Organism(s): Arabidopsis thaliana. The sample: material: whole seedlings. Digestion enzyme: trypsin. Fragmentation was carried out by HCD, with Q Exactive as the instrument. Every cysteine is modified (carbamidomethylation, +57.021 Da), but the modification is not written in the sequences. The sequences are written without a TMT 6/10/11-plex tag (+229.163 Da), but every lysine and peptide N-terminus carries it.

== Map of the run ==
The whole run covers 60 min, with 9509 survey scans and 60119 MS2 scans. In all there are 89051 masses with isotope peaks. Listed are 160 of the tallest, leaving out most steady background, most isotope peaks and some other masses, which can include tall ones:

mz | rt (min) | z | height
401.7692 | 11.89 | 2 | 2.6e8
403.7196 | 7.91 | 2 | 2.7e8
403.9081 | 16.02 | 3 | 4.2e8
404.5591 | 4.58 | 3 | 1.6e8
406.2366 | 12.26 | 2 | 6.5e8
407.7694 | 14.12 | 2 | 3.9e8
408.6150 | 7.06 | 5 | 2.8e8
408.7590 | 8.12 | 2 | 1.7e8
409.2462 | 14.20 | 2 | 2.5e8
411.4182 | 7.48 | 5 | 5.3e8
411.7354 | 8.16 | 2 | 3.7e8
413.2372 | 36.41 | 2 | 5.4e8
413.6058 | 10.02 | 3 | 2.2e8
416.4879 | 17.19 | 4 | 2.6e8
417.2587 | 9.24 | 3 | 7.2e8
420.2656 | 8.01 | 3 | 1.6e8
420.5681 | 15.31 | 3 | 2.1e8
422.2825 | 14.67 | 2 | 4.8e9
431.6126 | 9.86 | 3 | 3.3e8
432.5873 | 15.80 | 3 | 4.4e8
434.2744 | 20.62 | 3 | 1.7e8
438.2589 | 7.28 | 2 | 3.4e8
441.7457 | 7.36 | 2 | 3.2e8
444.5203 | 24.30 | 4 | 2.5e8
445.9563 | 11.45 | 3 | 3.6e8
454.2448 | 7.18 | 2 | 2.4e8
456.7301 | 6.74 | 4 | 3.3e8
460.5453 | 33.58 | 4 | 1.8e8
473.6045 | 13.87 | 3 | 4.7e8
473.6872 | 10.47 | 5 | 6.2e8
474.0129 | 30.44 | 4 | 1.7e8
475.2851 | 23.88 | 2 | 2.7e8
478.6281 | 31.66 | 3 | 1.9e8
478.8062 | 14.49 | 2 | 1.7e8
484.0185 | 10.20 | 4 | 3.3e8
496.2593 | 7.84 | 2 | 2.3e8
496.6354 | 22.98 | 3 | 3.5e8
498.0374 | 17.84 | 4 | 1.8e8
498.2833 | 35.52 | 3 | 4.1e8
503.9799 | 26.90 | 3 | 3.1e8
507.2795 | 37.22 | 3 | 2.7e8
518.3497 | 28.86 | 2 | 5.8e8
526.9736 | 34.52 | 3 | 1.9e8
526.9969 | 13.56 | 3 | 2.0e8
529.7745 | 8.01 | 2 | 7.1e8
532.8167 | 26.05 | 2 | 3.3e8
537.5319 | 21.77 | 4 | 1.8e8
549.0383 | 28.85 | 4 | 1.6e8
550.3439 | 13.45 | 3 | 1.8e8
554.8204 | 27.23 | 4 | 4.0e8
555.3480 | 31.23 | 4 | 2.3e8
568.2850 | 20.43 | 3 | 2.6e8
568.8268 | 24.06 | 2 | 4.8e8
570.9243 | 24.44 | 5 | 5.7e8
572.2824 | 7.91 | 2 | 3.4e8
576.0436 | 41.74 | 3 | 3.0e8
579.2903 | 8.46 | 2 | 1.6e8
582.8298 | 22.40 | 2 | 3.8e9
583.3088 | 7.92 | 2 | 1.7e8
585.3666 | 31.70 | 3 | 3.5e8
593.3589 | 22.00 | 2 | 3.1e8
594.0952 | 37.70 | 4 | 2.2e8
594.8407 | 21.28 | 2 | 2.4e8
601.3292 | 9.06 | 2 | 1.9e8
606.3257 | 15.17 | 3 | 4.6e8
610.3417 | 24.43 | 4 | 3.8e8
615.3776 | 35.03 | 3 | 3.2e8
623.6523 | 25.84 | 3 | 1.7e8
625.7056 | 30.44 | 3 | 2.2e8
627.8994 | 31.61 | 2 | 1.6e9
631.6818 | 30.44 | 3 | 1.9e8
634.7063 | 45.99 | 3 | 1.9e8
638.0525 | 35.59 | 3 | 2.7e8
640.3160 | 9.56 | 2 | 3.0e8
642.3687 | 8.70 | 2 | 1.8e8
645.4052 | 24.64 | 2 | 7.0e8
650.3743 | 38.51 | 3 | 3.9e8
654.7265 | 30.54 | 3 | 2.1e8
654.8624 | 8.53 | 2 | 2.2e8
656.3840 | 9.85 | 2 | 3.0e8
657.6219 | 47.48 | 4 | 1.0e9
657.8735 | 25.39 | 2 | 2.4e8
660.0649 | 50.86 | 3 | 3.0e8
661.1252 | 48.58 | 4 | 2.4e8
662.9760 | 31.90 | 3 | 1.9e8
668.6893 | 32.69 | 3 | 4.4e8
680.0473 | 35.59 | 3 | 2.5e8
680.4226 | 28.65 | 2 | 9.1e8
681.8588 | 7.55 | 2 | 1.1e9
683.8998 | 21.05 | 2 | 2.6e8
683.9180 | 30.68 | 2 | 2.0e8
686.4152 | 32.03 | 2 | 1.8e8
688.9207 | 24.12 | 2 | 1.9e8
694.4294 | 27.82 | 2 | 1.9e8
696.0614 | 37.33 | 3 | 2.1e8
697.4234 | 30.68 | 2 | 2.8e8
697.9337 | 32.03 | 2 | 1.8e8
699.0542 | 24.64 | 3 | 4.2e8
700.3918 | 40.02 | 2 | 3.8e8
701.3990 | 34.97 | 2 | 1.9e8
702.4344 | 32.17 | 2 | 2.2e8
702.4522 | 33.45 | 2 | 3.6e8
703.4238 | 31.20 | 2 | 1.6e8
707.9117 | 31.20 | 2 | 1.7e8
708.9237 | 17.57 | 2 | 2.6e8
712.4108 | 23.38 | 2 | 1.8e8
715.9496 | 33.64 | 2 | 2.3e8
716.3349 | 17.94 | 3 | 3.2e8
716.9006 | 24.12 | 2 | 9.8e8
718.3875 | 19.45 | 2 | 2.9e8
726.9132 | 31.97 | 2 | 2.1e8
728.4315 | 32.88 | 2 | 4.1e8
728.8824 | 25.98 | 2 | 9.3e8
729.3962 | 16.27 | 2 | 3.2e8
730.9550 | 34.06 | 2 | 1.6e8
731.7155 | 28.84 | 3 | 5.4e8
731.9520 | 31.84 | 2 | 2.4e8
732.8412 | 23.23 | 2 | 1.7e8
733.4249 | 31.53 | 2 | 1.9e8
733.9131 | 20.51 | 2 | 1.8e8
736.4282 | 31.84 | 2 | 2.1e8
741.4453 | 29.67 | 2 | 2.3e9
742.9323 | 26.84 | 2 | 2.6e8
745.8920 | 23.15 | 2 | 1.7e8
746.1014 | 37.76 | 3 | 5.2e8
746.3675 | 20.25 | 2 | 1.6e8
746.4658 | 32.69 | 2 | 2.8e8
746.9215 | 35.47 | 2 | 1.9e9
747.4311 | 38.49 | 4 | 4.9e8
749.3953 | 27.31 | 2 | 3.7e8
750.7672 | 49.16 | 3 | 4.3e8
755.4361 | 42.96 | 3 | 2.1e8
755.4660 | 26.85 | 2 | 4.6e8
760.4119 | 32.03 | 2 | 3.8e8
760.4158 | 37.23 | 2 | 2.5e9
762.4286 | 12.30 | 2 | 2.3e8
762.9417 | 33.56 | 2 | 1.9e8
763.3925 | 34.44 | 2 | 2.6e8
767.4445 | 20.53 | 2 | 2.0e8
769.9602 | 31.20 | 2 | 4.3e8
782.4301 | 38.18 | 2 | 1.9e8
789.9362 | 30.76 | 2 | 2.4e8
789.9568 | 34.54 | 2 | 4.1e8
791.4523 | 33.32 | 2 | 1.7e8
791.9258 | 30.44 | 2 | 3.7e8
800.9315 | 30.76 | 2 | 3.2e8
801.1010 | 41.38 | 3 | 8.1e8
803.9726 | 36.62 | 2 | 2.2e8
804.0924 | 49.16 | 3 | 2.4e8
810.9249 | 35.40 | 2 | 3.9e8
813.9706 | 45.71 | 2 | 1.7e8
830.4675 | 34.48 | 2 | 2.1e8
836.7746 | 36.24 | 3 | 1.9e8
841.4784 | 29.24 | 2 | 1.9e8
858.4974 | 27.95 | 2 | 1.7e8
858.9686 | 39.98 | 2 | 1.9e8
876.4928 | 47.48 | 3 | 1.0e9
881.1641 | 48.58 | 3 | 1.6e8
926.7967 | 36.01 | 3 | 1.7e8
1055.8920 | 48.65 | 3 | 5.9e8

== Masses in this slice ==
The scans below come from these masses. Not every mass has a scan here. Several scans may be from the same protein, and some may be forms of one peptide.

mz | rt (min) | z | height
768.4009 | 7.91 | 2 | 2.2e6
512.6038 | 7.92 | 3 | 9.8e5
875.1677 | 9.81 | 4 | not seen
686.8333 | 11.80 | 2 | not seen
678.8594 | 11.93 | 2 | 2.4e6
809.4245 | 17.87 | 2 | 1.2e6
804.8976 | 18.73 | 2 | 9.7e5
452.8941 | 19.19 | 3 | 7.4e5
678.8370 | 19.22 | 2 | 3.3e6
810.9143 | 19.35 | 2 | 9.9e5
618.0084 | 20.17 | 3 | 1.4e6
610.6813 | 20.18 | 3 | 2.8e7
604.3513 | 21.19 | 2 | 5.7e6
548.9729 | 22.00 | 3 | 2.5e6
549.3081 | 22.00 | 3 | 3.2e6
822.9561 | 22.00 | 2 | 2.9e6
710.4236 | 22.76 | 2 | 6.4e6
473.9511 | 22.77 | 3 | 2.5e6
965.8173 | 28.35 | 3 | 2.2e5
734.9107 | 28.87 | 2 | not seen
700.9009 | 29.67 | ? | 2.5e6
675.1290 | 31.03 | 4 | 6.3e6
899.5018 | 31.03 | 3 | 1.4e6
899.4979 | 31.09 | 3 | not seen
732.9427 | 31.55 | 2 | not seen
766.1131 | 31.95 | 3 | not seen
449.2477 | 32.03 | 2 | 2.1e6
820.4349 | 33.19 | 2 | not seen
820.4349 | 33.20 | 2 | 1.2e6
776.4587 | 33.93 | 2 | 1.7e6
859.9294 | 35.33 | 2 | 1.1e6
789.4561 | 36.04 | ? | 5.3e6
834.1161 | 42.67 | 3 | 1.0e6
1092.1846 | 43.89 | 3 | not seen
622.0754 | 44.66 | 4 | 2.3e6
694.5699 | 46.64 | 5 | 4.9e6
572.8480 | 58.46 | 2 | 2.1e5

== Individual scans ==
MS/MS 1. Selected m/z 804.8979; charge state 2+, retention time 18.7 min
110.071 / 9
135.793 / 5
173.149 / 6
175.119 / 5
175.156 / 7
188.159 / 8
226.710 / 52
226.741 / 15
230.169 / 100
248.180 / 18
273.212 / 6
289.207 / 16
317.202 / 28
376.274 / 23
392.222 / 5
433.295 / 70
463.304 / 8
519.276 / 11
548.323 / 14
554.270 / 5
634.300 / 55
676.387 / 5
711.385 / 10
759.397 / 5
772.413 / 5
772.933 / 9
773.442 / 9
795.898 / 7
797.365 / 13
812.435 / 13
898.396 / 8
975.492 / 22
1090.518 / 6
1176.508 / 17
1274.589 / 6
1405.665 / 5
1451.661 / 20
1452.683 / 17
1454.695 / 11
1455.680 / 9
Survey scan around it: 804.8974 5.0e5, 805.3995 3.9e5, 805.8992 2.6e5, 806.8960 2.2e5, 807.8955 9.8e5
Best candidate: SYSSPM[Oxidation]YDGK, 95%
Peak assignments:
* 230.169 = intact tag
* 289.207 = a_1
* 317.202 = b_1
* 376.274 = y_1
* 433.295 = y_2
* 548.323 = y_3
* 711.385 = y_4
* 795.898 = precursor-H2O++
* 1176.508 = b_8
* 1274.589 = y_9-H2O

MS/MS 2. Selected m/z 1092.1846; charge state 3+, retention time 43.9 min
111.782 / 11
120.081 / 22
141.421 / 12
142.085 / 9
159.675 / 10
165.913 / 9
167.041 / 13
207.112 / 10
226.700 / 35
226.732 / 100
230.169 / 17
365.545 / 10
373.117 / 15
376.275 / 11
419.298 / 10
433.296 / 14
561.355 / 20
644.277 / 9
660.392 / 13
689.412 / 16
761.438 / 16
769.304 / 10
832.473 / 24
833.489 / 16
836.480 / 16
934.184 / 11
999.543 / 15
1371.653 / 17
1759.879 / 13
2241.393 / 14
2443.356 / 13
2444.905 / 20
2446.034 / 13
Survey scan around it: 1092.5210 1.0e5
Best candidate: VSPFTAGSQTFSFDSNPCDYFQQGK with an M+1 precursor, 80%; alternatively VSPFTAGSQTFSFDSN[Deamidated]PCDYFQQGK, 10%
A deamidated peptide is hard to tell from a heavier isotope of the unmodified one.
Peak assignments (top candidate):
* 120.081 = imm. F
* 230.169 = intact tag
* 373.117 = internal PCD
* 376.275 = y_1
* 433.296 = y_2
* 561.355 = y_3
* 660.392 = b_4
* 689.412 = y_4
* 761.438 = b_5
* 832.473 = b_6
* 833.489 = b_6 isotope
* 836.480 = y_5
* 999.543 = y_6
* 1371.653 = y_9

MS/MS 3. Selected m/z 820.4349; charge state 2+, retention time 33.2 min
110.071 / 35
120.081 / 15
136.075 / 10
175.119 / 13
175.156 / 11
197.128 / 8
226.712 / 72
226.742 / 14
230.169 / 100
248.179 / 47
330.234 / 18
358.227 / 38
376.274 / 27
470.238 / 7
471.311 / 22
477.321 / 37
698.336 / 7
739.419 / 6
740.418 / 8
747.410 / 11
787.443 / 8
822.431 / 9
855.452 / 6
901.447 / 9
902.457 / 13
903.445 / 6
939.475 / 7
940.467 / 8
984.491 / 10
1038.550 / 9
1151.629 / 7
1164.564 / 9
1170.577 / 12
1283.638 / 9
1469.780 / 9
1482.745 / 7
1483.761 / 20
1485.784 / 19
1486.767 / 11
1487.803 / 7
Best candidate: QLWEDFDTK, 99%
Peak assignments:
* 120.081 = imm. F
* 230.169 = intact tag
* 330.234 = a_1
* 358.227 = b_1
* 376.274 = y_1
* 471.311 = b_2
* 477.321 = y_2
* 739.419 = y_4

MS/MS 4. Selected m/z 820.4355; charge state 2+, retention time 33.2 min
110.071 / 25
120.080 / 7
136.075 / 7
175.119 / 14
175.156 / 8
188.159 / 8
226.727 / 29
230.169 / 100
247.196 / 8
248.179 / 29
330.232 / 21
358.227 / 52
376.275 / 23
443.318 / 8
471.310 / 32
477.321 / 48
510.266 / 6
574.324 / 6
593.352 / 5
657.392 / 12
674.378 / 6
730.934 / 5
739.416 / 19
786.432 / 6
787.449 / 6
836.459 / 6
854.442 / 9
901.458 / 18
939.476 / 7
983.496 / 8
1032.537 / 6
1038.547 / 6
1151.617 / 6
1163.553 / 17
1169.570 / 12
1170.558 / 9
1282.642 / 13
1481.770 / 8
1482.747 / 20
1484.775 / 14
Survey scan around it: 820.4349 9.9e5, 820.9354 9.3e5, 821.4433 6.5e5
The same precursor as scan 3 and at about the same time. Recurring here: that scan's b_1, b_2, y_1, y_2 and y_4.
Best candidate: QLWEDFDTK, 99%
Peak assignments:
* 120.080 = imm. F
* 230.169 = intact tag
* 330.232 = a_1
* 358.227 = b_1
* 376.275 = y_1
* 443.318 = a_2
* 471.310 = b_2
* 477.321 = y_2
* 657.392 = b_3
* 739.416 = y_4
* 786.432 = b_4
* 787.449 = b_4 isotope
* 854.442 = y_5
* 901.458 = b_5
* 1163.553 = b_7
* 1169.570 = y_7
* 1170.558 = y_7 isotope
* 1282.642 = y_8

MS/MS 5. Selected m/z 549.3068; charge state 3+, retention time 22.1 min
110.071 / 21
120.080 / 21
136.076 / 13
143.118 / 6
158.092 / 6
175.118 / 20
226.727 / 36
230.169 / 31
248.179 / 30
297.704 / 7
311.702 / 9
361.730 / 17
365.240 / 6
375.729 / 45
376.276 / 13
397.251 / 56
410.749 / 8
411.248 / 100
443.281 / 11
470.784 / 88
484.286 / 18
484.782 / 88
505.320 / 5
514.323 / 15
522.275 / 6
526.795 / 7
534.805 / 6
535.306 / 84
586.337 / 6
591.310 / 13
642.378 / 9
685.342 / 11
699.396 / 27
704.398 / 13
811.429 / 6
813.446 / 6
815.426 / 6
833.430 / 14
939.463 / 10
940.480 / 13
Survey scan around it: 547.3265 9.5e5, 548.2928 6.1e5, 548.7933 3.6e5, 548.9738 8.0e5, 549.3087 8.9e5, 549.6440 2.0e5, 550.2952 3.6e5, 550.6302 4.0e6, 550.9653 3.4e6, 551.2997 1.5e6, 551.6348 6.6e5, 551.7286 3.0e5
Best candidate: GVGAQGIELSETVR with an M+1 precursor, 90%
Peak assignments:
* 158.092 = y_1-NH3
* 175.118 = y_1
* 230.169 = intact tag
* 443.281 = b_3
* 514.323 = b_4
* 591.310 = y_5
* 642.378 = b_5
* 699.396 = b_6
* 704.398 = y_6
* 815.426 = y_7-H2O
* 833.430 = y_7

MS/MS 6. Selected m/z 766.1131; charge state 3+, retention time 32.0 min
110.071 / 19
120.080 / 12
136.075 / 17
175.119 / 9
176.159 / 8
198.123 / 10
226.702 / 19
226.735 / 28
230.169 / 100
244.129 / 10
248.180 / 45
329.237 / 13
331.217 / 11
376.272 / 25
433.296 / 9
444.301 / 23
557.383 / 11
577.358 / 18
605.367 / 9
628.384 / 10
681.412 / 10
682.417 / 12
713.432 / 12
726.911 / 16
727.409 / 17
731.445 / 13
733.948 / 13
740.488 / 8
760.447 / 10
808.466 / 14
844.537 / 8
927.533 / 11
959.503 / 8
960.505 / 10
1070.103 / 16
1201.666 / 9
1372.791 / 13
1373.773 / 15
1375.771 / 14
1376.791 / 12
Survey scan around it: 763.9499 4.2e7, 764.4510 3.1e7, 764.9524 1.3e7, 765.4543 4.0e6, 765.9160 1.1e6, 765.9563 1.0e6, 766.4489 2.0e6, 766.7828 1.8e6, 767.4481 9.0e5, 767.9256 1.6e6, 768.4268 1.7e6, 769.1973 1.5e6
Best candidate: TLISSLPSDKDFTGK, 99%
Peak assignments:
* 120.080 = imm. F
* 230.169 = intact tag
* 331.217 = b_1
* 376.272 = y_1
* 433.296 = y_2
* 444.301 = b_2
* 557.383 = b_3
* 577.358 = y_6++
* 681.412 = y_4
* 713.432 = b_5-H2O
* 726.911 = y_9++
* 727.409 = y_9++ isotope
* 731.445 = b_5
* 760.447 = precursor-NH3+++
* 808.466 = b_11++
* 844.537 = b_6

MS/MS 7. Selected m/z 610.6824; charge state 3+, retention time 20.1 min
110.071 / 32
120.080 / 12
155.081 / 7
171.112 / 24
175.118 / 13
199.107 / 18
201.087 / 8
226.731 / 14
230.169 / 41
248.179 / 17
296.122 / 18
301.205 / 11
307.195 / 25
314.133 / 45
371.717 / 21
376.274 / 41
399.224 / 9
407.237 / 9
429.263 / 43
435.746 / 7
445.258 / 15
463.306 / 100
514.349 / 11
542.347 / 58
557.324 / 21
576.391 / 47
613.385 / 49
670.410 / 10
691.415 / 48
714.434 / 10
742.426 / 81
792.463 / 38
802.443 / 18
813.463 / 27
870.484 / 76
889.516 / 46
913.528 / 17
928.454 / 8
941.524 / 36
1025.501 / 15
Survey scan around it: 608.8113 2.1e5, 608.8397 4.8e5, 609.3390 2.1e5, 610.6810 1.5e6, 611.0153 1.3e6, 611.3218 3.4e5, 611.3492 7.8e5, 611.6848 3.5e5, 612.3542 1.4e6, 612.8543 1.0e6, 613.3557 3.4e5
Best candidate: AQIAEAGAPTDISK, 99%
Peak assignments:
* 171.112 = internal PT-CO
* 199.107 = internal PT
* 201.087 = internal AE
* 230.169 = intact tag
* 296.122 = internal PTD-H2O
* 301.205 = b_1
* 314.133 = internal PTD
* 376.274 = y_1
* 429.263 = b_2
* 445.258 = y_6++
* 463.306 = y_2
* 514.349 = a_3
* 542.347 = b_3
* 576.391 = y_3
* 613.385 = b_4
* 691.415 = y_4
* 714.434 = a_5
* 742.426 = b_5
* 792.463 = y_5
* 813.463 = b_6
* 870.484 = b_7
* 889.516 = y_6
* 913.528 = a_8
* 941.524 = b_8

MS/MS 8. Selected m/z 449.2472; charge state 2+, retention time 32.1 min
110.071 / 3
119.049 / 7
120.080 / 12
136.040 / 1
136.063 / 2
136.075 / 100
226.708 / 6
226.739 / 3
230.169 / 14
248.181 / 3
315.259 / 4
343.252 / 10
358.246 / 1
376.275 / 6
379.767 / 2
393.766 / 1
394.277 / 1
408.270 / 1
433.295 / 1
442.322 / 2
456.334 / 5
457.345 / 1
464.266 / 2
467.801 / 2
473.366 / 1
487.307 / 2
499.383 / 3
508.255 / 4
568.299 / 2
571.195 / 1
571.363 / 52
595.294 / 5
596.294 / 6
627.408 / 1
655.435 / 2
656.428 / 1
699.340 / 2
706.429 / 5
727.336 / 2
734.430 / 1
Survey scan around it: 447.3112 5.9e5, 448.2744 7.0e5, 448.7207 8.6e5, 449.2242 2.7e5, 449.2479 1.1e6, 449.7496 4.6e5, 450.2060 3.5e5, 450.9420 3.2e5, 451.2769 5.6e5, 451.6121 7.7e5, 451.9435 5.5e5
Best candidate: no confident match

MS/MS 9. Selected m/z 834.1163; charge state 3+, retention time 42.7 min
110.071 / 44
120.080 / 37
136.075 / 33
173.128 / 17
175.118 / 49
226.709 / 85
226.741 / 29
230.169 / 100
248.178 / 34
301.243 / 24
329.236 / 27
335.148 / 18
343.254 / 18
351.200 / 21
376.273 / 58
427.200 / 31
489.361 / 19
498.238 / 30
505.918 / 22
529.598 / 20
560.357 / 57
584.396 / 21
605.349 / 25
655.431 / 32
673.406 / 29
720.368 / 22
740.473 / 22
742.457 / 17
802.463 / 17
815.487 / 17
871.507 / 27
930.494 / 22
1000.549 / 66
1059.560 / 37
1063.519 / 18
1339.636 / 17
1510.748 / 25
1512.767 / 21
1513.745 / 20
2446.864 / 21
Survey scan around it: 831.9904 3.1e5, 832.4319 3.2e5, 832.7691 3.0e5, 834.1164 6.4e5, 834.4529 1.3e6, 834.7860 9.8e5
Best candidate: LQIASEEIGASLEEQSGGALLR, 90%
Peak assignments:
* 175.118 = y_1
* 230.169 = intact tag
* 343.254 = b_1
* 584.396 = b_3
* 655.431 = b_4
* 742.457 = b_5
* 871.507 = b_6
* 930.494 = y_9
* 1000.549 = b_7

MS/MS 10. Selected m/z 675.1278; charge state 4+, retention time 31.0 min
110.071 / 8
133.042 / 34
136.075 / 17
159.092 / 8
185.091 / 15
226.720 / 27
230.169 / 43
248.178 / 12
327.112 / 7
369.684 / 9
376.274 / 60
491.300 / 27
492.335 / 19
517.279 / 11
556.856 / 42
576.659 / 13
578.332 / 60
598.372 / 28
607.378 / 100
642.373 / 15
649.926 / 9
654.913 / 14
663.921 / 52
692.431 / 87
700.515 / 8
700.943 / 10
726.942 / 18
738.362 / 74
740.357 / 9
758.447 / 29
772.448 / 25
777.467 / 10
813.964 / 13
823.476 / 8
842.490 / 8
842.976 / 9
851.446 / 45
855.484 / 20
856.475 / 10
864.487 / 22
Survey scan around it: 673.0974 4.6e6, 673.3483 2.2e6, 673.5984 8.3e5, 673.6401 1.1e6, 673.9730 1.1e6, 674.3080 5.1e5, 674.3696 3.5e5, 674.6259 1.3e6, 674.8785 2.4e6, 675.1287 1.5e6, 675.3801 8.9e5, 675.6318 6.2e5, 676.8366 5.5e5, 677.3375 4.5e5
Best candidate: KLPSVETLGCTTVICSDK with an M+2 precursor, 99%
Peak assignments:
* 133.042 = imm. C(cam)
* 185.091 = internal PS
* 230.169 = intact tag
* 369.684 = y_4++
* 376.274 = y_1
* 491.300 = y_2
* 492.335 = b_5++
* 517.279 = y_7-H2O++
* 556.856 = b_6++
* 578.332 = y_3
* 598.372 = b_7-H2O++
* 607.378 = b_7++
* 654.913 = b_8-H2O++
* 663.921 = b_8++
* 692.431 = b_9++
* 700.515 = b_2
* 738.362 = y_4
* 772.448 = b_10++
* 813.964 = b_11-H2O++
* 851.446 = y_5
* 864.487 = b_12-H2O++

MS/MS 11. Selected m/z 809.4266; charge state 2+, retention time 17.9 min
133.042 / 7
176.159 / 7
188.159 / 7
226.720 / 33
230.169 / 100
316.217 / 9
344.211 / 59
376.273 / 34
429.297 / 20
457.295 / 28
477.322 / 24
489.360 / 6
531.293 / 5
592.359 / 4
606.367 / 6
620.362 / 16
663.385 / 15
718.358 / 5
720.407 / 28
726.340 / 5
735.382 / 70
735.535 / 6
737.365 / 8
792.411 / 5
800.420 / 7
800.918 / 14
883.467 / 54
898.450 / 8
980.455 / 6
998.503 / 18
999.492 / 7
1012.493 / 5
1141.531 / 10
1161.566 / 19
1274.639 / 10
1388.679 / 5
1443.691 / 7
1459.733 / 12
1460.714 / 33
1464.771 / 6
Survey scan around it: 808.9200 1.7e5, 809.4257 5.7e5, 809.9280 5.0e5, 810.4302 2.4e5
Best candidate: NLYDYGGETK, 99%
Peak assignments:
* 230.169 = intact tag
* 316.217 = a_1
* 344.211 = b_1
* 376.273 = y_1
* 429.297 = a_2
* 457.295 = b_2
* 477.322 = y_2
* 592.359 = a_3
* 606.367 = y_3
* 620.362 = b_3
* 663.385 = y_4
* 718.358 = b_4-NH3
* 720.407 = y_5
* 735.382 = b_4
* 800.420 = precursor-H2O++
* 800.918 = precursor-NH3++
* 883.467 = y_6
* 898.450 = b_5
* 998.503 = y_7
* 999.492 = y_7 isotope
* 1012.493 = b_7
* 1141.531 = b_8
* 1161.566 = y_8
* 1274.639 = y_9

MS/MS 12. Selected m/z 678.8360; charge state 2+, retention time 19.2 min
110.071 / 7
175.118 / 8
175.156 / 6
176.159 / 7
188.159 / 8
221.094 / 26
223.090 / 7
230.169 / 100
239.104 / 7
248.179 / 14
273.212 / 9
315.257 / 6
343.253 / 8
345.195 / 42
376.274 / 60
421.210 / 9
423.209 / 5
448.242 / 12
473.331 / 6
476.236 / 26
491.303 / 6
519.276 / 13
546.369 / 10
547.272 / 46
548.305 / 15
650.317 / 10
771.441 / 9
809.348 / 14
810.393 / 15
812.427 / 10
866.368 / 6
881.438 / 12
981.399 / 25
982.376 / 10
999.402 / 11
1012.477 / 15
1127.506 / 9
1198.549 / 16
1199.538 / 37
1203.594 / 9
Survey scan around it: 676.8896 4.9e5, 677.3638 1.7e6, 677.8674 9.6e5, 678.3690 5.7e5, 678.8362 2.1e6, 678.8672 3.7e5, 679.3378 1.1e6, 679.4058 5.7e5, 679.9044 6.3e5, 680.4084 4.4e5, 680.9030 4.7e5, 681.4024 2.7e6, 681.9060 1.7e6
Best candidate: DMAMMGDK, 99%
Peak assignments:
* 230.169 = intact tag
* 345.195 = b_1
* 376.274 = y_1
* 448.242 = a_2
* 476.236 = b_2
* 491.303 = y_2
* 519.276 = a_3
* 547.272 = b_3
* 809.348 = b_5
* 866.368 = b_6
* 881.438 = y_6
* 981.399 = b_7
* 1012.477 = y_7

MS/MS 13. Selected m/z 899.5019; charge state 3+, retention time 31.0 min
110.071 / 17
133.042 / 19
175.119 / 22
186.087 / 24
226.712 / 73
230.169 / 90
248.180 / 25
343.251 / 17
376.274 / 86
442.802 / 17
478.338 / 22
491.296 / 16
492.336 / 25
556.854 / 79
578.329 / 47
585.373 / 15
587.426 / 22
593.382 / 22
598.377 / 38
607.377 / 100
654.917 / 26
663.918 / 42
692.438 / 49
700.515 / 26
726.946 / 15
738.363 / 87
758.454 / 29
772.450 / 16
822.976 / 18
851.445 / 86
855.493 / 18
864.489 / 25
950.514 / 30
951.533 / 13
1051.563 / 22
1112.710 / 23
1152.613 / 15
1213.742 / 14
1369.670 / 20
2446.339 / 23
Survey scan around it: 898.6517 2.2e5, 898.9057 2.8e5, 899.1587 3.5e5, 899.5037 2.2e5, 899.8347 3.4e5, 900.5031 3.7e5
Best candidate: KLPSVETLGCTTVICSDK with an M+1 precursor, 99%
Peak assignments:
* 133.042 = imm. C(cam)
* 230.169 = intact tag
* 376.274 = y_1
* 442.802 = b_4++
* 491.296 = y_2
* 492.336 = b_5++
* 556.854 = b_6++
* 578.329 = y_3
* 587.426 = b_1
* 598.377 = b_7-H2O++
* 607.377 = b_7++
* 654.917 = b_8-H2O++
* 663.918 = b_8++
* 692.438 = b_9++
* 700.515 = b_2
* 738.363 = y_4
* 772.450 = b_10++
* 822.976 = b_11++
* 851.445 = y_5
* 864.489 = b_12-H2O++
* 950.514 = y_6
* 951.533 = y_6 isotope
* 1051.563 = y_7
* 1112.710 = b_6
* 1152.613 = y_8
* 1213.742 = b_7
* 1369.670 = y_10

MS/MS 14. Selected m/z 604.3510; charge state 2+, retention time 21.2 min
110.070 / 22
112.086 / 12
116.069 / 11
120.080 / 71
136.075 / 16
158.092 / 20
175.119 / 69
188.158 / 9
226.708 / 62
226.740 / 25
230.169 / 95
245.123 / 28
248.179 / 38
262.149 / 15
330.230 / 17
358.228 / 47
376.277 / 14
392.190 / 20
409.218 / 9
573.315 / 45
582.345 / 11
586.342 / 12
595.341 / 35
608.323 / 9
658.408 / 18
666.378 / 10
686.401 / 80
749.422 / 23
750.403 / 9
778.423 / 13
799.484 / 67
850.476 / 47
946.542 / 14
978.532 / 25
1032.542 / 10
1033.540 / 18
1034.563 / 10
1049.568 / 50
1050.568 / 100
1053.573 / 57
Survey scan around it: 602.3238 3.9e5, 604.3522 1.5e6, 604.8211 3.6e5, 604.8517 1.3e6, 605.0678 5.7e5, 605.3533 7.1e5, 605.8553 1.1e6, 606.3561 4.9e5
Best candidate: QTGGLLFSR, 99%
Peak assignments:
* 112.086 = imm. R-NH3
* 120.080 = imm. F
* 158.092 = y_1-NH3
* 175.119 = y_1
* 230.169 = intact tag
* 245.123 = y_2-NH3
* 262.149 = y_2
* 330.230 = a_1
* 358.228 = b_1
* 392.190 = y_3-NH3
* 409.218 = y_3
* 573.315 = b_4
* 595.341 = precursor-H2O++
* 658.408 = a_5
* 686.401 = b_5
* 749.422 = y_7
* 799.484 = b_6
* 850.476 = y_8
* 946.542 = b_7

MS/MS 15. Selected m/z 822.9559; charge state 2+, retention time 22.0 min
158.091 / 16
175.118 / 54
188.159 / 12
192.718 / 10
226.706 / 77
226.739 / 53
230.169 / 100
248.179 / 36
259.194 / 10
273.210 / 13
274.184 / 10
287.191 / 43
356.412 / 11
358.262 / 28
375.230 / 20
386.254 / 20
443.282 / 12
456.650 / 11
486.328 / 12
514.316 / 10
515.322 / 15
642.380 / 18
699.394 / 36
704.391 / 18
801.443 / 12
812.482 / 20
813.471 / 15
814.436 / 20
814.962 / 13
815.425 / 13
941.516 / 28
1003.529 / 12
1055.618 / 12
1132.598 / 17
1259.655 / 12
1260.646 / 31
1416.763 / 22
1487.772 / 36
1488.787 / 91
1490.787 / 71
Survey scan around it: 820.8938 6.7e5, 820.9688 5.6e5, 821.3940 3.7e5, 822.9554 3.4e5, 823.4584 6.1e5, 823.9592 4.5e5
Best candidate: GVGAQGIELSETVR, 99%
Peak assignments:
* 158.091 = y_1-NH3
* 175.118 = y_1
* 230.169 = intact tag
* 259.194 = a_1
* 274.184 = y_2
* 287.191 = b_1
* 358.262 = a_2
* 375.230 = y_3
* 386.254 = b_2
* 443.282 = b_3
* 486.328 = a_4
* 514.316 = b_4
* 642.380 = b_5
* 699.394 = b_6
* 704.391 = y_6
* 812.482 = b_7
* 814.436 = precursor-NH3++
* 815.425 = y_7-H2O
* 941.516 = b_8
* 1003.529 = y_9
* 1259.655 = y_12

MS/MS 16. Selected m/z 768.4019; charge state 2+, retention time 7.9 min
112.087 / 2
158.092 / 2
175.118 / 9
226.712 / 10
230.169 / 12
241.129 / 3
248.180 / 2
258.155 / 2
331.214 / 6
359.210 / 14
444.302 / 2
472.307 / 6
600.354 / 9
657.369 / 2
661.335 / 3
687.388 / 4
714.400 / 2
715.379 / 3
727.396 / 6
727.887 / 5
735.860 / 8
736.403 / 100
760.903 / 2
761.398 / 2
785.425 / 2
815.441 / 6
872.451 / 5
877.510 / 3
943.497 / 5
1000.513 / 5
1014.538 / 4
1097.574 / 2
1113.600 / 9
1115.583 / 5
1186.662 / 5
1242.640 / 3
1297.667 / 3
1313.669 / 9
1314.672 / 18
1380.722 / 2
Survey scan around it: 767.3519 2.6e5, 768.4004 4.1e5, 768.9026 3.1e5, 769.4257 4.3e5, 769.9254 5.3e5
Best candidate: EIQSQQATVM[Oxidation]R, 99%
Peak assignments:
* 112.087 = imm. R-NH3
* 158.092 = y_1-NH3
* 175.118 = y_1
* 230.169 = intact tag
* 258.155 = y_2-CH4SO
* 331.214 = a_1
* 359.210 = b_1
* 444.302 = a_2
* 600.354 = b_3
* 657.369 = y_6-CH4SO
* 687.388 = b_4
* 736.403 = precursor-CH4SO++
* 785.425 = y_7-CH4SO
* 815.441 = b_5
* 872.451 = y_8-CH4SO
* 943.497 = b_6
* 1000.513 = y_9-CH4SO
* 1014.538 = b_7
* 1097.574 = b_8-H2O
* 1113.600 = y_10-CH4SO
* 1115.583 = b_8

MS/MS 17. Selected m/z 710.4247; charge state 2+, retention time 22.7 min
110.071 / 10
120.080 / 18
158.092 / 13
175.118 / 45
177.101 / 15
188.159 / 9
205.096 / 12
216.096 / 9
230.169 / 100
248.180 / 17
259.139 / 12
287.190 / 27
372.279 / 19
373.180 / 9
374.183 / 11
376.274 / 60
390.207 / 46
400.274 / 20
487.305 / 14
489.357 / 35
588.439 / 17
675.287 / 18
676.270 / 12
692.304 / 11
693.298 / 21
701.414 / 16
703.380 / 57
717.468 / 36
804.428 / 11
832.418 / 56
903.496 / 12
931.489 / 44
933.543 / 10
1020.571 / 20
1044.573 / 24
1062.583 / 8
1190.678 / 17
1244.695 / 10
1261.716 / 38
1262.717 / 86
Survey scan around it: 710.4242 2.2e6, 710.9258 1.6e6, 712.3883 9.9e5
Best candidate: GLSTDEVLK, 99%
Peak assignments:
* 230.169 = intact tag
* 287.190 = b_1
* 372.279 = a_2
* 376.274 = y_1
* 400.274 = b_2
* 487.305 = b_3
* 489.357 = y_2
* 701.414 = precursor-H2O++
* 703.380 = b_5
* 717.468 = y_4
* 804.428 = a_6
* 832.418 = b_6
* 903.496 = a_7
* 931.489 = b_7
* 933.543 = y_6
* 1020.571 = y_7
* 1044.573 = b_8

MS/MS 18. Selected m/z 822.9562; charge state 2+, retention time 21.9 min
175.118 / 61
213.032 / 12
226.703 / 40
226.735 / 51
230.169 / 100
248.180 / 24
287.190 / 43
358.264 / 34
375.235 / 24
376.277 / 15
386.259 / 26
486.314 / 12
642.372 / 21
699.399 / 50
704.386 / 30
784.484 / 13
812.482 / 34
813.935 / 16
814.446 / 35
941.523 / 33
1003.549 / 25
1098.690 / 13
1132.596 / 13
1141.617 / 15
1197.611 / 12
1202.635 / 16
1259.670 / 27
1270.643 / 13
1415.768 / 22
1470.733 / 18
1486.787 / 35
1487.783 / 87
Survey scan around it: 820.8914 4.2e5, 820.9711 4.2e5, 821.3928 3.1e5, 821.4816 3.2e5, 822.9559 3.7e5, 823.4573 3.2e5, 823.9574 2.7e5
Same precursor as scan 15 and at about the same time. The peaks in common include scan 15's b_6, b_7, b_8, y_1, y_3, y_6, y_9 and y_12.
Best candidate: GVGAQGIELSETVR, 99%
Peak assignments:
* 175.118 = y_1
* 230.169 = intact tag
* 287.190 = b_1
* 358.264 = a_2
* 375.235 = y_3
* 386.259 = b_2
* 642.372 = b_5
* 699.399 = b_6
* 704.386 = y_6
* 784.484 = a_7
* 812.482 = b_7
* 813.935 = precursor-H2O++
* 814.446 = precursor-NH3++
* 941.523 = b_8
* 1003.549 = y_9
* 1141.617 = b_10
* 1202.635 = y_11
* 1259.670 = y_12

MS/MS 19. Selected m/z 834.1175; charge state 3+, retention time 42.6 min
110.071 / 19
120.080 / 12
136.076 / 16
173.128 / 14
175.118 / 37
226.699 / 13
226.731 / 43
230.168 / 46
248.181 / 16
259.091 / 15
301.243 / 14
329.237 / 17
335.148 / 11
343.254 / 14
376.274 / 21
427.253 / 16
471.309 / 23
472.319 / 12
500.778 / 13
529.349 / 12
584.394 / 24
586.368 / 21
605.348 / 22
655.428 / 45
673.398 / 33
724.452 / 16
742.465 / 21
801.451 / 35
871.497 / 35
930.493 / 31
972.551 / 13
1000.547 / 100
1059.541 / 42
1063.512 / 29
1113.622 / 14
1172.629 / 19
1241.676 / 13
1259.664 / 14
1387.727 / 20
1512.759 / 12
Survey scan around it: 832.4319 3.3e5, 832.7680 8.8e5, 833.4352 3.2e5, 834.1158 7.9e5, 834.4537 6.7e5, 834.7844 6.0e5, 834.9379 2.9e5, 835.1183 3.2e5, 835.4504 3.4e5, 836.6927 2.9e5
The same precursor as scan 9 and at about the same time. Recurring here: that scan's b_1, b_3, b_4, b_5, b_6, b_7, y_1 and y_9.
Best candidate: LQIASEEIGASLEEQSGGALLR, 99%
Peak assignments:
* 175.118 = y_1
* 230.168 = intact tag
* 259.091 = internal EE
* 343.254 = b_1
* 471.309 = b_2
* 472.319 = y_4
* 529.349 = y_5
* 584.394 = b_3
* 586.368 = y_6
* 655.428 = b_4
* 673.398 = y_7
* 724.452 = b_5-H2O
* 742.465 = b_5
* 801.451 = y_8
* 871.497 = b_6
* 930.493 = y_9
* 972.551 = a_7
* 1000.547 = b_7
* 1059.541 = y_10
* 1113.622 = b_8
* 1172.629 = y_11
* 1241.676 = b_10
* 1259.664 = y_12
* 1387.727 = y_14

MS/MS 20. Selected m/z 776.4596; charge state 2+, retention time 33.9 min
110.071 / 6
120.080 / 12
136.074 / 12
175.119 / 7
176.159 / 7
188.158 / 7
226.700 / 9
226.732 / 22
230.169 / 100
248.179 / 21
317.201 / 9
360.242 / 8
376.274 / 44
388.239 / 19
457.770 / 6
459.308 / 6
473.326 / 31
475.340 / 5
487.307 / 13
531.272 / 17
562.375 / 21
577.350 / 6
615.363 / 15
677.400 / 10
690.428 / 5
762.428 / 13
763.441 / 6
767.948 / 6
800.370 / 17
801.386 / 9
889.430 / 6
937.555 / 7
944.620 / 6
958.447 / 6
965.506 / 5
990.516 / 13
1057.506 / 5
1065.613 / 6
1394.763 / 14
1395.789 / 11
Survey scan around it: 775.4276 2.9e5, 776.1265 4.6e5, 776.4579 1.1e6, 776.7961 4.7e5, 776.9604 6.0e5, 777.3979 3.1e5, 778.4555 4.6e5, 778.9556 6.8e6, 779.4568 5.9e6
Best candidate: SAVQFLDSVK, 99%
Peak assignments:
* 120.080 = imm. F
* 230.169 = intact tag
* 317.201 = b_1
* 360.242 = a_2
* 376.274 = y_1
* 388.239 = b_2
* 459.308 = a_3
* 475.340 = y_2
* 487.307 = b_3
* 562.375 = y_3
* 615.363 = b_4
* 677.400 = y_4
* 762.428 = b_5
* 763.441 = b_5 isotope
* 767.948 = precursor-NH3++
* 937.555 = y_6
* 1065.613 = y_7

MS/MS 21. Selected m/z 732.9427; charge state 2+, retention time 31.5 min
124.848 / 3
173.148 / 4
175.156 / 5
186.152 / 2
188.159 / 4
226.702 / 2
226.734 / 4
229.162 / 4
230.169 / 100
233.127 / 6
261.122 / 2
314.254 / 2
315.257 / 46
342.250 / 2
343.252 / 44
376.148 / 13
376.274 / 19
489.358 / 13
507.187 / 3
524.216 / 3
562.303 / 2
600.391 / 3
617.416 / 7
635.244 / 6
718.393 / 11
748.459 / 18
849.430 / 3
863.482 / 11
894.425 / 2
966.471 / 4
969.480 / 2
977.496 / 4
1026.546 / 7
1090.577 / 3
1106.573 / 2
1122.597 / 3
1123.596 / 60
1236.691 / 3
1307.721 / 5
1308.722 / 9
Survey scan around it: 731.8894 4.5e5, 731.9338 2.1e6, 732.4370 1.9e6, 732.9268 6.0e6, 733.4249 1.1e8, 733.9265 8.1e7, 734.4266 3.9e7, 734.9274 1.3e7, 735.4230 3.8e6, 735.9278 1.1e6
Best candidate: LQFVGDSLK, 80%
Peak assignments:
* 230.169 = intact tag
* 315.257 = a_1
* 343.252 = b_1
* 376.274 = y_1
* 489.358 = y_2
Further peaks fit a co-eluting peptide: IPYDMQLK (2+), giving y_3 617.416, b_4 718.393, y_4 748.459, b_5 849.430, y_5 863.482, b_6 977.496, y_6 1026.546, b_7 1090.577, y_7 1123.596

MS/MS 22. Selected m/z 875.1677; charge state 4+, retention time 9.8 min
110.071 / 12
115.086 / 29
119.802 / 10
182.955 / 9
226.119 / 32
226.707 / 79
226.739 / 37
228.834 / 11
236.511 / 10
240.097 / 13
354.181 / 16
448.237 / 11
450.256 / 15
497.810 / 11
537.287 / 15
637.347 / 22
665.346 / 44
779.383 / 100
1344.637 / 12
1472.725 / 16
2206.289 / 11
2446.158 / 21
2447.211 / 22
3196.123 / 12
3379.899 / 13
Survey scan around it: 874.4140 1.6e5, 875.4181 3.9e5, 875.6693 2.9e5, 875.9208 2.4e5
Best candidate: GYSQNPQQMQLQQQHQQQQQQQQWSR, 90%
Peak assignments:
* 110.071 = imm. H
* 354.181 = internal PQQ
* 448.237 = y_3
* 450.256 = b_2
* 537.287 = b_3
* 637.347 = a_4
* 665.346 = b_4
* 779.383 = b_5
* 1344.637 = y_10
* 1472.725 = y_11

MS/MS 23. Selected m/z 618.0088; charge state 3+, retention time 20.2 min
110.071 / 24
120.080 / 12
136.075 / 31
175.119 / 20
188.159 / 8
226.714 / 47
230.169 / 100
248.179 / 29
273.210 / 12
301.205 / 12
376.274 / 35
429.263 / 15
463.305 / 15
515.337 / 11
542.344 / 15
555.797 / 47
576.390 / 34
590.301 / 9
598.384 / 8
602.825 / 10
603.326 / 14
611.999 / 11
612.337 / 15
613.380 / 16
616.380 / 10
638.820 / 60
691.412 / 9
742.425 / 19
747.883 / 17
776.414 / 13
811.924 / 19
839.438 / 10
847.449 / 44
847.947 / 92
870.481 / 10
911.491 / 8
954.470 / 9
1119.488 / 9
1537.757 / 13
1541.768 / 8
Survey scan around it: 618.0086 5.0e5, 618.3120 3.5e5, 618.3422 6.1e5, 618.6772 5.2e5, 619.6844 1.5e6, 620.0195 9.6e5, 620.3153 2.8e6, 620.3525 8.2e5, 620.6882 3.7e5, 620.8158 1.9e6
Against scan 7, this peptide measures about 21.98 Da heavier. Recurring here: scan 7's b_2, b_3, b_4, b_5, b_7, y_1, y_2 and y_3. Shifted by that mass: that scan's y_6 to 911.491.
Best candidate: AQIAEAGAPTDISK with a sodium ion in place of a proton (+21.982 Da); the site is not settled, 90%
Peak assignments:
* 230.169 = intact tag
* 273.210 = a_1
* 301.205 = b_1
* 376.274 = y_1
* 429.263 = b_2
* 463.305 = y_2
* 542.344 = b_3
* 555.797 = y_9++
* 576.390 = y_3
* 611.999 = precursor-H2O+++
* 612.337 = precursor-NH3+++
* 613.380 = b_4
* 742.425 = b_5
* 776.414 = y_13++
* 870.481 = b_7
* 911.491 = y_6

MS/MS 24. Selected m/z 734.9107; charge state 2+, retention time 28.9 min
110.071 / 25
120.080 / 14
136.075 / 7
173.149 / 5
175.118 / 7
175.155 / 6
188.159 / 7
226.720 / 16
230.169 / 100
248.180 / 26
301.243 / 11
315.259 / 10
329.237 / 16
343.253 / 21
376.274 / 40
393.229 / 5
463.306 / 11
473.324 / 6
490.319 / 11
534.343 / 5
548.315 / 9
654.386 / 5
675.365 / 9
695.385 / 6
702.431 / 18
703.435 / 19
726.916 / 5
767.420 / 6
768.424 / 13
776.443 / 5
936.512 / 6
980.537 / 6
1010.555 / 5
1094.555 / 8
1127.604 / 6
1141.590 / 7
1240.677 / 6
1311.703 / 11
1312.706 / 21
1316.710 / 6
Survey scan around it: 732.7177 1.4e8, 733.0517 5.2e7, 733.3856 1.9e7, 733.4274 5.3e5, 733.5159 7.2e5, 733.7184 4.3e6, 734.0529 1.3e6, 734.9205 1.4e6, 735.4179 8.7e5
Best candidate: VMSQVFGDK, 99%
Peak assignments:
* 120.080 = imm. F
* 230.169 = intact tag
* 301.243 = a_1
* 329.237 = b_1
* 376.274 = y_1
* 548.315 = y_3
* 675.365 = b_4
* 695.385 = y_4
* 776.443 = y_5-H2O

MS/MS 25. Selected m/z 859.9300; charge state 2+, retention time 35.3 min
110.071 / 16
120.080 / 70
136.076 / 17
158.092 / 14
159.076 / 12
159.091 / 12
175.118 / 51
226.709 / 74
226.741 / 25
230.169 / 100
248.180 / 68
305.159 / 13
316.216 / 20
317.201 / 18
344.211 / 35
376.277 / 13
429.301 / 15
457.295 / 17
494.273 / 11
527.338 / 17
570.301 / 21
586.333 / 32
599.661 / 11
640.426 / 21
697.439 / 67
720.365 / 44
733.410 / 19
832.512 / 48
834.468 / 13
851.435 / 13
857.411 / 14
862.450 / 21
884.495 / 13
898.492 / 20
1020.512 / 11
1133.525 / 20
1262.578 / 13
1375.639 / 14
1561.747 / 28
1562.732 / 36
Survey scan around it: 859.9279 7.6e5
Best candidate: NLEFETGETFFR, 99%
Peak assignments:
* 120.080 = imm. F
* 158.092 = y_1-NH3
* 175.118 = y_1
* 230.169 = intact tag
* 305.159 = y_2-NH3
* 316.216 = a_1
* 344.211 = b_1
* 429.301 = a_2
* 457.295 = b_2
* 570.301 = y_4
* 586.333 = b_3
* 733.410 = b_4
* 857.411 = y_7
* 862.450 = b_5
* 1020.512 = b_7
* 1133.525 = y_9
* 1262.578 = y_10
* 1375.639 = y_11

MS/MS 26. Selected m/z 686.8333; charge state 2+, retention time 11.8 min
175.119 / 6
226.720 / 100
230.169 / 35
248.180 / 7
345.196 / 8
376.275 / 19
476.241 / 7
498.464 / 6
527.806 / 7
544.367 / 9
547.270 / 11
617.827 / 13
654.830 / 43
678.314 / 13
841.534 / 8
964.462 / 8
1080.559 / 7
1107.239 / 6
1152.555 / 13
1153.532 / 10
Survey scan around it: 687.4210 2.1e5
Compared with scan 12, the neutral mass is about 15.99 Da heavier. The peaks in common include that scan's b_1, b_2, b_3 and y_1.
Best candidate: DMAMM[Oxidation]GDK, 95%
Peak assignments:
* 230.169 = intact tag
* 345.196 = b_1
* 376.275 = y_1
* 476.241 = b_2
* 547.270 = b_3
* 654.830 = precursor-CH4SO++
* 678.314 = b_4

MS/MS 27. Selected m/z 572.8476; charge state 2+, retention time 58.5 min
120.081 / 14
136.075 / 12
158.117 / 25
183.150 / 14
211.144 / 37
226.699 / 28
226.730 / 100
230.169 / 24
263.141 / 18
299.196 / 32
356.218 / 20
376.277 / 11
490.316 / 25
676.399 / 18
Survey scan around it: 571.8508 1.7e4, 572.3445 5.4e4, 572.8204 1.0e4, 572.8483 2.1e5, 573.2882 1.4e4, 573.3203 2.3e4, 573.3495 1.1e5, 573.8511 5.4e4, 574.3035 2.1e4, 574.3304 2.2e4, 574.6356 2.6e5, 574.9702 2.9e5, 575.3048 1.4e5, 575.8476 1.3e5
Best candidate: no reliable match

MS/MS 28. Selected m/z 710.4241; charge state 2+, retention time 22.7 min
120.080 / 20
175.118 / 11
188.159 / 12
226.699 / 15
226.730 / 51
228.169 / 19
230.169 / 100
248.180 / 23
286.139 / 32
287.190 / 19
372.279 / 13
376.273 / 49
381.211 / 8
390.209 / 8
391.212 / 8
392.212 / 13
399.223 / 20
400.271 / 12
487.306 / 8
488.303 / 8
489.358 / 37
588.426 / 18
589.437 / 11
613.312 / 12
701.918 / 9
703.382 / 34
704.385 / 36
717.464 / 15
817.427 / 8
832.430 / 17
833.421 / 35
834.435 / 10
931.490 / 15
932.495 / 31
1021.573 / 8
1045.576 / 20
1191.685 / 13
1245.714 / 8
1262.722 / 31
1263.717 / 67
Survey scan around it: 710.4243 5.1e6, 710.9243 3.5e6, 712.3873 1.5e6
The same precursor as scan 17 and at about the same time. The peaks in common include scan 17's b_2, b_3, b_5, b_6, b_7, y_1, y_2 and y_4.
Best candidate: GLSTDEVLK, 99%
Peak assignments:
* 230.169 = intact tag
* 287.190 = b_1
* 372.279 = a_2
* 376.273 = y_1
* 400.271 = b_2
* 487.306 = b_3
* 489.358 = y_2
* 588.426 = y_3
* 589.437 = y_3 isotope
* 701.918 = precursor-NH3++
* 703.382 = b_5
* 717.464 = y_4
* 832.430 = b_6
* 931.490 = b_7

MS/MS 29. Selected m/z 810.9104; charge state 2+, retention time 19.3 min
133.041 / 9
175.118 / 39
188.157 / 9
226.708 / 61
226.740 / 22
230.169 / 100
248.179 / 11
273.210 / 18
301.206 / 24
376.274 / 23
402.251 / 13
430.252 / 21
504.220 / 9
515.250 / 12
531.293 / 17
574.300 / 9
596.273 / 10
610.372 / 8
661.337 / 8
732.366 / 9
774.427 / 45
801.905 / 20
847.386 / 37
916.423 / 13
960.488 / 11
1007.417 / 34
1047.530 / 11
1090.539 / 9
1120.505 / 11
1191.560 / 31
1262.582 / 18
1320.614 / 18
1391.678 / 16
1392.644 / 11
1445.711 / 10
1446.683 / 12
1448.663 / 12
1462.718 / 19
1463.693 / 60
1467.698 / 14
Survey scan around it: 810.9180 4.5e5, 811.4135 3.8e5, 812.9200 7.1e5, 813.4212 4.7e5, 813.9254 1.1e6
Best candidate: AEGSSADCIAALAR, 99%
Peak assignments:
* 133.041 = imm. C(cam)
* 175.118 = y_1
* 230.169 = intact tag
* 273.210 = a_1
* 301.206 = b_1
* 402.251 = a_2
* 430.252 = b_2
* 515.250 = y_10-H2O++
* 574.300 = b_4
* 661.337 = b_5
* 732.366 = b_6
* 774.427 = y_7
* 801.905 = precursor-H2O++
* 847.386 = b_7
* 960.488 = y_9
* 1007.417 = b_8
* 1047.530 = y_10
* 1120.505 = b_9
* 1191.560 = b_10
* 1262.582 = b_11
* 1320.614 = y_13
* 1446.683 = b_13

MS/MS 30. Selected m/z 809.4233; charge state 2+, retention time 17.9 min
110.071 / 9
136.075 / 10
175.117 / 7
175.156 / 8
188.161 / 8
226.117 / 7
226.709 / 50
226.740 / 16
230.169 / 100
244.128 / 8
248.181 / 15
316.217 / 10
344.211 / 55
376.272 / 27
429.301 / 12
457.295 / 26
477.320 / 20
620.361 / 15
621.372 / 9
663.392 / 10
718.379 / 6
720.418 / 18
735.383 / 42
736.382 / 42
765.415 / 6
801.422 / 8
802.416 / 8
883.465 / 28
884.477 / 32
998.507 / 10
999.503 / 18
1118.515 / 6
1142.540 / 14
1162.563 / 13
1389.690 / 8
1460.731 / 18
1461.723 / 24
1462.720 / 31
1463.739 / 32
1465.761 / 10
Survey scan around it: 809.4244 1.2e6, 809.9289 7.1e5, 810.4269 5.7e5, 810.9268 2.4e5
The same precursor as scan 11 and at about the same time. The peaks in common include scan 11's b_3, b_4, y_1, y_2, y_4, y_5, y_6 and y_7.
Best candidate: NLYDYGGETK, 99%
Peak assignments:
* 136.075 = imm. Y
* 230.169 = intact tag
* 316.217 = a_1
* 344.211 = b_1
* 376.272 = y_1
* 429.301 = a_2
* 457.295 = b_2
* 477.320 = y_2
* 620.361 = b_3
* 621.372 = b_3 isotope
* 663.392 = y_4
* 720.418 = y_5
* 735.383 = b_4
* 883.465 = y_6
* 998.507 = y_7

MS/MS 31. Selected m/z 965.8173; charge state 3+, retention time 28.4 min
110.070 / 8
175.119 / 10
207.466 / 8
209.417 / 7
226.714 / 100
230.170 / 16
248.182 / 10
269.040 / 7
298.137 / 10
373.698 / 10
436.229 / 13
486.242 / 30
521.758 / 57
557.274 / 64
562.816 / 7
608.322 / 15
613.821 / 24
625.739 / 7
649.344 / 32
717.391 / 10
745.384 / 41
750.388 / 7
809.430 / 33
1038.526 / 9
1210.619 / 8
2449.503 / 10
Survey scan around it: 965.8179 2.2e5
Best candidate: YNTHPEAALAIQM[Oxidation]GNTQPYLFNR with an M+1 precursor, 95%
Peak assignments:
* 110.070 = imm. H
* 175.119 = y_1
* 230.170 = intact tag
* 298.137 = internal PEA
* 436.229 = y_3
* 486.242 = b_6++
* 521.758 = b_7++
* 557.274 = b_8++
* 608.322 = b_3
* 613.821 = b_9++
* 649.344 = b_10++
* 717.391 = a_4
* 745.384 = b_4
* 809.430 = y_6
* 1038.526 = y_8

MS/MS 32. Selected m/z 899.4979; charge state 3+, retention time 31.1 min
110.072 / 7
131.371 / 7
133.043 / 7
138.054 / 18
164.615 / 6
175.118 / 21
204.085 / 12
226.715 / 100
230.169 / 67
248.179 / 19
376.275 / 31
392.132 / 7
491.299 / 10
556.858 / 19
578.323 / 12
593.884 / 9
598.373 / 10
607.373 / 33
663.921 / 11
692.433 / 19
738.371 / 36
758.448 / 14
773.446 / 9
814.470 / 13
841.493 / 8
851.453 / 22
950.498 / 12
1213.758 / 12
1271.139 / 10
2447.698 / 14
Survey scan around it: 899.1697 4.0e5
Best candidate: KLPSVETLGCTTVICSDK with an M+1 precursor, 99%
Peak assignments:
* 133.043 = imm. C(cam)
* 230.169 = intact tag
* 376.275 = y_1
* 491.299 = y_2
* 556.858 = b_6++
* 578.323 = y_3
* 598.373 = b_7-H2O++
* 607.373 = b_7++
* 663.921 = b_8++
* 692.433 = b_9++
* 738.371 = y_4
* 814.470 = b_11-NH3++
* 851.453 = y_5
* 950.498 = y_6
* 1213.758 = b_7

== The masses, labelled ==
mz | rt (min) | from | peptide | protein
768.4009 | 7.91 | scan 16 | EIQSQQATVM[Oxidation]R | ECA4 (or a close relative)
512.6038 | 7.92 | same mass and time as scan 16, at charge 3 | EIQSQQATVM[Oxidation]R | ECA4 (or a close relative)
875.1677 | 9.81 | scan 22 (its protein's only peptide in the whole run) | GYSQNPQQMQLQQQHQQQQQQQQWSR | RH12 (rests on one peptide)
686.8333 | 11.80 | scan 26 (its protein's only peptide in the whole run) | DMAMM[Oxidation]GDK | 7,8-dihydroneopterin aldolase (A0A178U7H3) (rests on one peptide)
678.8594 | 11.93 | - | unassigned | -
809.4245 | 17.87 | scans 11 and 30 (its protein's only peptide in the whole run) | NLYDYGGETK | At5g48840 (rests on one peptide)
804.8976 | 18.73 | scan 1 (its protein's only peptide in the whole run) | SYSSPM[Oxidation]YDGK | Pyridoxal phosphate (PLP)-dependent transferases superfamily protein (F4IMJ8) (rests on one peptide)
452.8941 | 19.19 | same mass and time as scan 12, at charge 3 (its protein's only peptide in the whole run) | DMAMMGDK | 7,8-dihydroneopterin aldolase (A0A178U7H3) (rests on one peptide)
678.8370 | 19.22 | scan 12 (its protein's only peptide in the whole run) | DMAMMGDK | 7,8-dihydroneopterin aldolase (A0A178U7H3) (rests on one peptide)
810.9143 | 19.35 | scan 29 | AEGSSADCIAALAR | COG7
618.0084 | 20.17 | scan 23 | AQIAEAGAPTDISK and a sodium ion in place of a proton (+21.982 Da), position not fixed by the fragments | T1N6.22
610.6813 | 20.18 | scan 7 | AQIAEAGAPTDISK | T1N6.22
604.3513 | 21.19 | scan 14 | QTGGLLFSR | ECA4 (or a close relative)
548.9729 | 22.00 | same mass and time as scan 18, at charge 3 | GVGAQGIELSETVR | COG7
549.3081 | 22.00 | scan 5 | GVGAQGIELSETVR with an M+1 precursor | COG7
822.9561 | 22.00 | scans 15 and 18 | GVGAQGIELSETVR | COG7
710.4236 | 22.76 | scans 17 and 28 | GLSTDEVLK | ECA4
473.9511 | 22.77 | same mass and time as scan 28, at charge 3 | GLSTDEVLK | ECA4
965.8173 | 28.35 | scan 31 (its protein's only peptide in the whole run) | YNTHPEAALAIQM[Oxidation]GNTQPYLFNR with an M+1 precursor | UBP1C (rests on one peptide)
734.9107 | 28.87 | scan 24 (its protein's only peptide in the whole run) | VMSQVFGDK | S-adenosyl-L-methionine-dependent methyltransferases superfamily protein (A0A654GDJ5) (rests on one peptide)
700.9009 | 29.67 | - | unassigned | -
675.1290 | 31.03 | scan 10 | KLPSVETLGCTTVICSDK with an M+2 precursor | ECA4 (or a close relative)
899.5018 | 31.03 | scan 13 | KLPSVETLGCTTVICSDK with an M+1 precursor | ECA4 (or a close relative)
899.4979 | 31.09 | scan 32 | KLPSVETLGCTTVICSDK with an M+1 precursor | ECA4 (or a close relative)
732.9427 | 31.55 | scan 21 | LQFVGDSLK (uncertain) | HEME1, if the peptide is right
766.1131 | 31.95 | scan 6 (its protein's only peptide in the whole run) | TLISSLPSDKDFTGK | SOT5 (rests on one peptide)
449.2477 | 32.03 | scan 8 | unassigned | -
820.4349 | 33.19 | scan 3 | QLWEDFDTK | COG7
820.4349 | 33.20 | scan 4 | QLWEDFDTK | COG7
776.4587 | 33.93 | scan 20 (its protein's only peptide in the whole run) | SAVQFLDSVK | HST1 (rests on one peptide)
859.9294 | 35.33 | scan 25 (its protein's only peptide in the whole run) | NLEFETGETFFR | tRNA (guanine(26)-N(2))-dimethyltransferase (A0A7G2EY93) (rests on one peptide)
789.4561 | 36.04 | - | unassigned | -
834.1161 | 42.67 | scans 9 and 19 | LQIASEEIGASLEEQSGGALLR | COG7
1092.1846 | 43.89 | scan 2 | VSPFTAGSQTFSFDSNPCDYFQQGK with an M+1 precursor (uncertain) | ECA4 (or a close relative)
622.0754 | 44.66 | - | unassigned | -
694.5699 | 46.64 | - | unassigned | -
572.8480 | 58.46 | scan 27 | unassigned | -

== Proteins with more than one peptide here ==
- Scans 2, 10, 13, 14, 16, 17, 28 and 32: 5 peptides of Calcium-transporting ATPase 4, endoplasmic reticulum-type (ECA4, Q9XES1). These scans cover residues 45-53, 146-156, 367-384, 698-706 and 922-946 of its 1061 residues. 4 of the peptides could also come from a close relative.
- Scans 3, 4, 5, 9, 15, 18, 19 and 29: 4 peptides of Conserved oligomeric Golgi complex subunit 7 (COG7, Q9FGN0). These scans cover residues 43-64, 96-109, 233-241 and 433-446 of its 836 residues.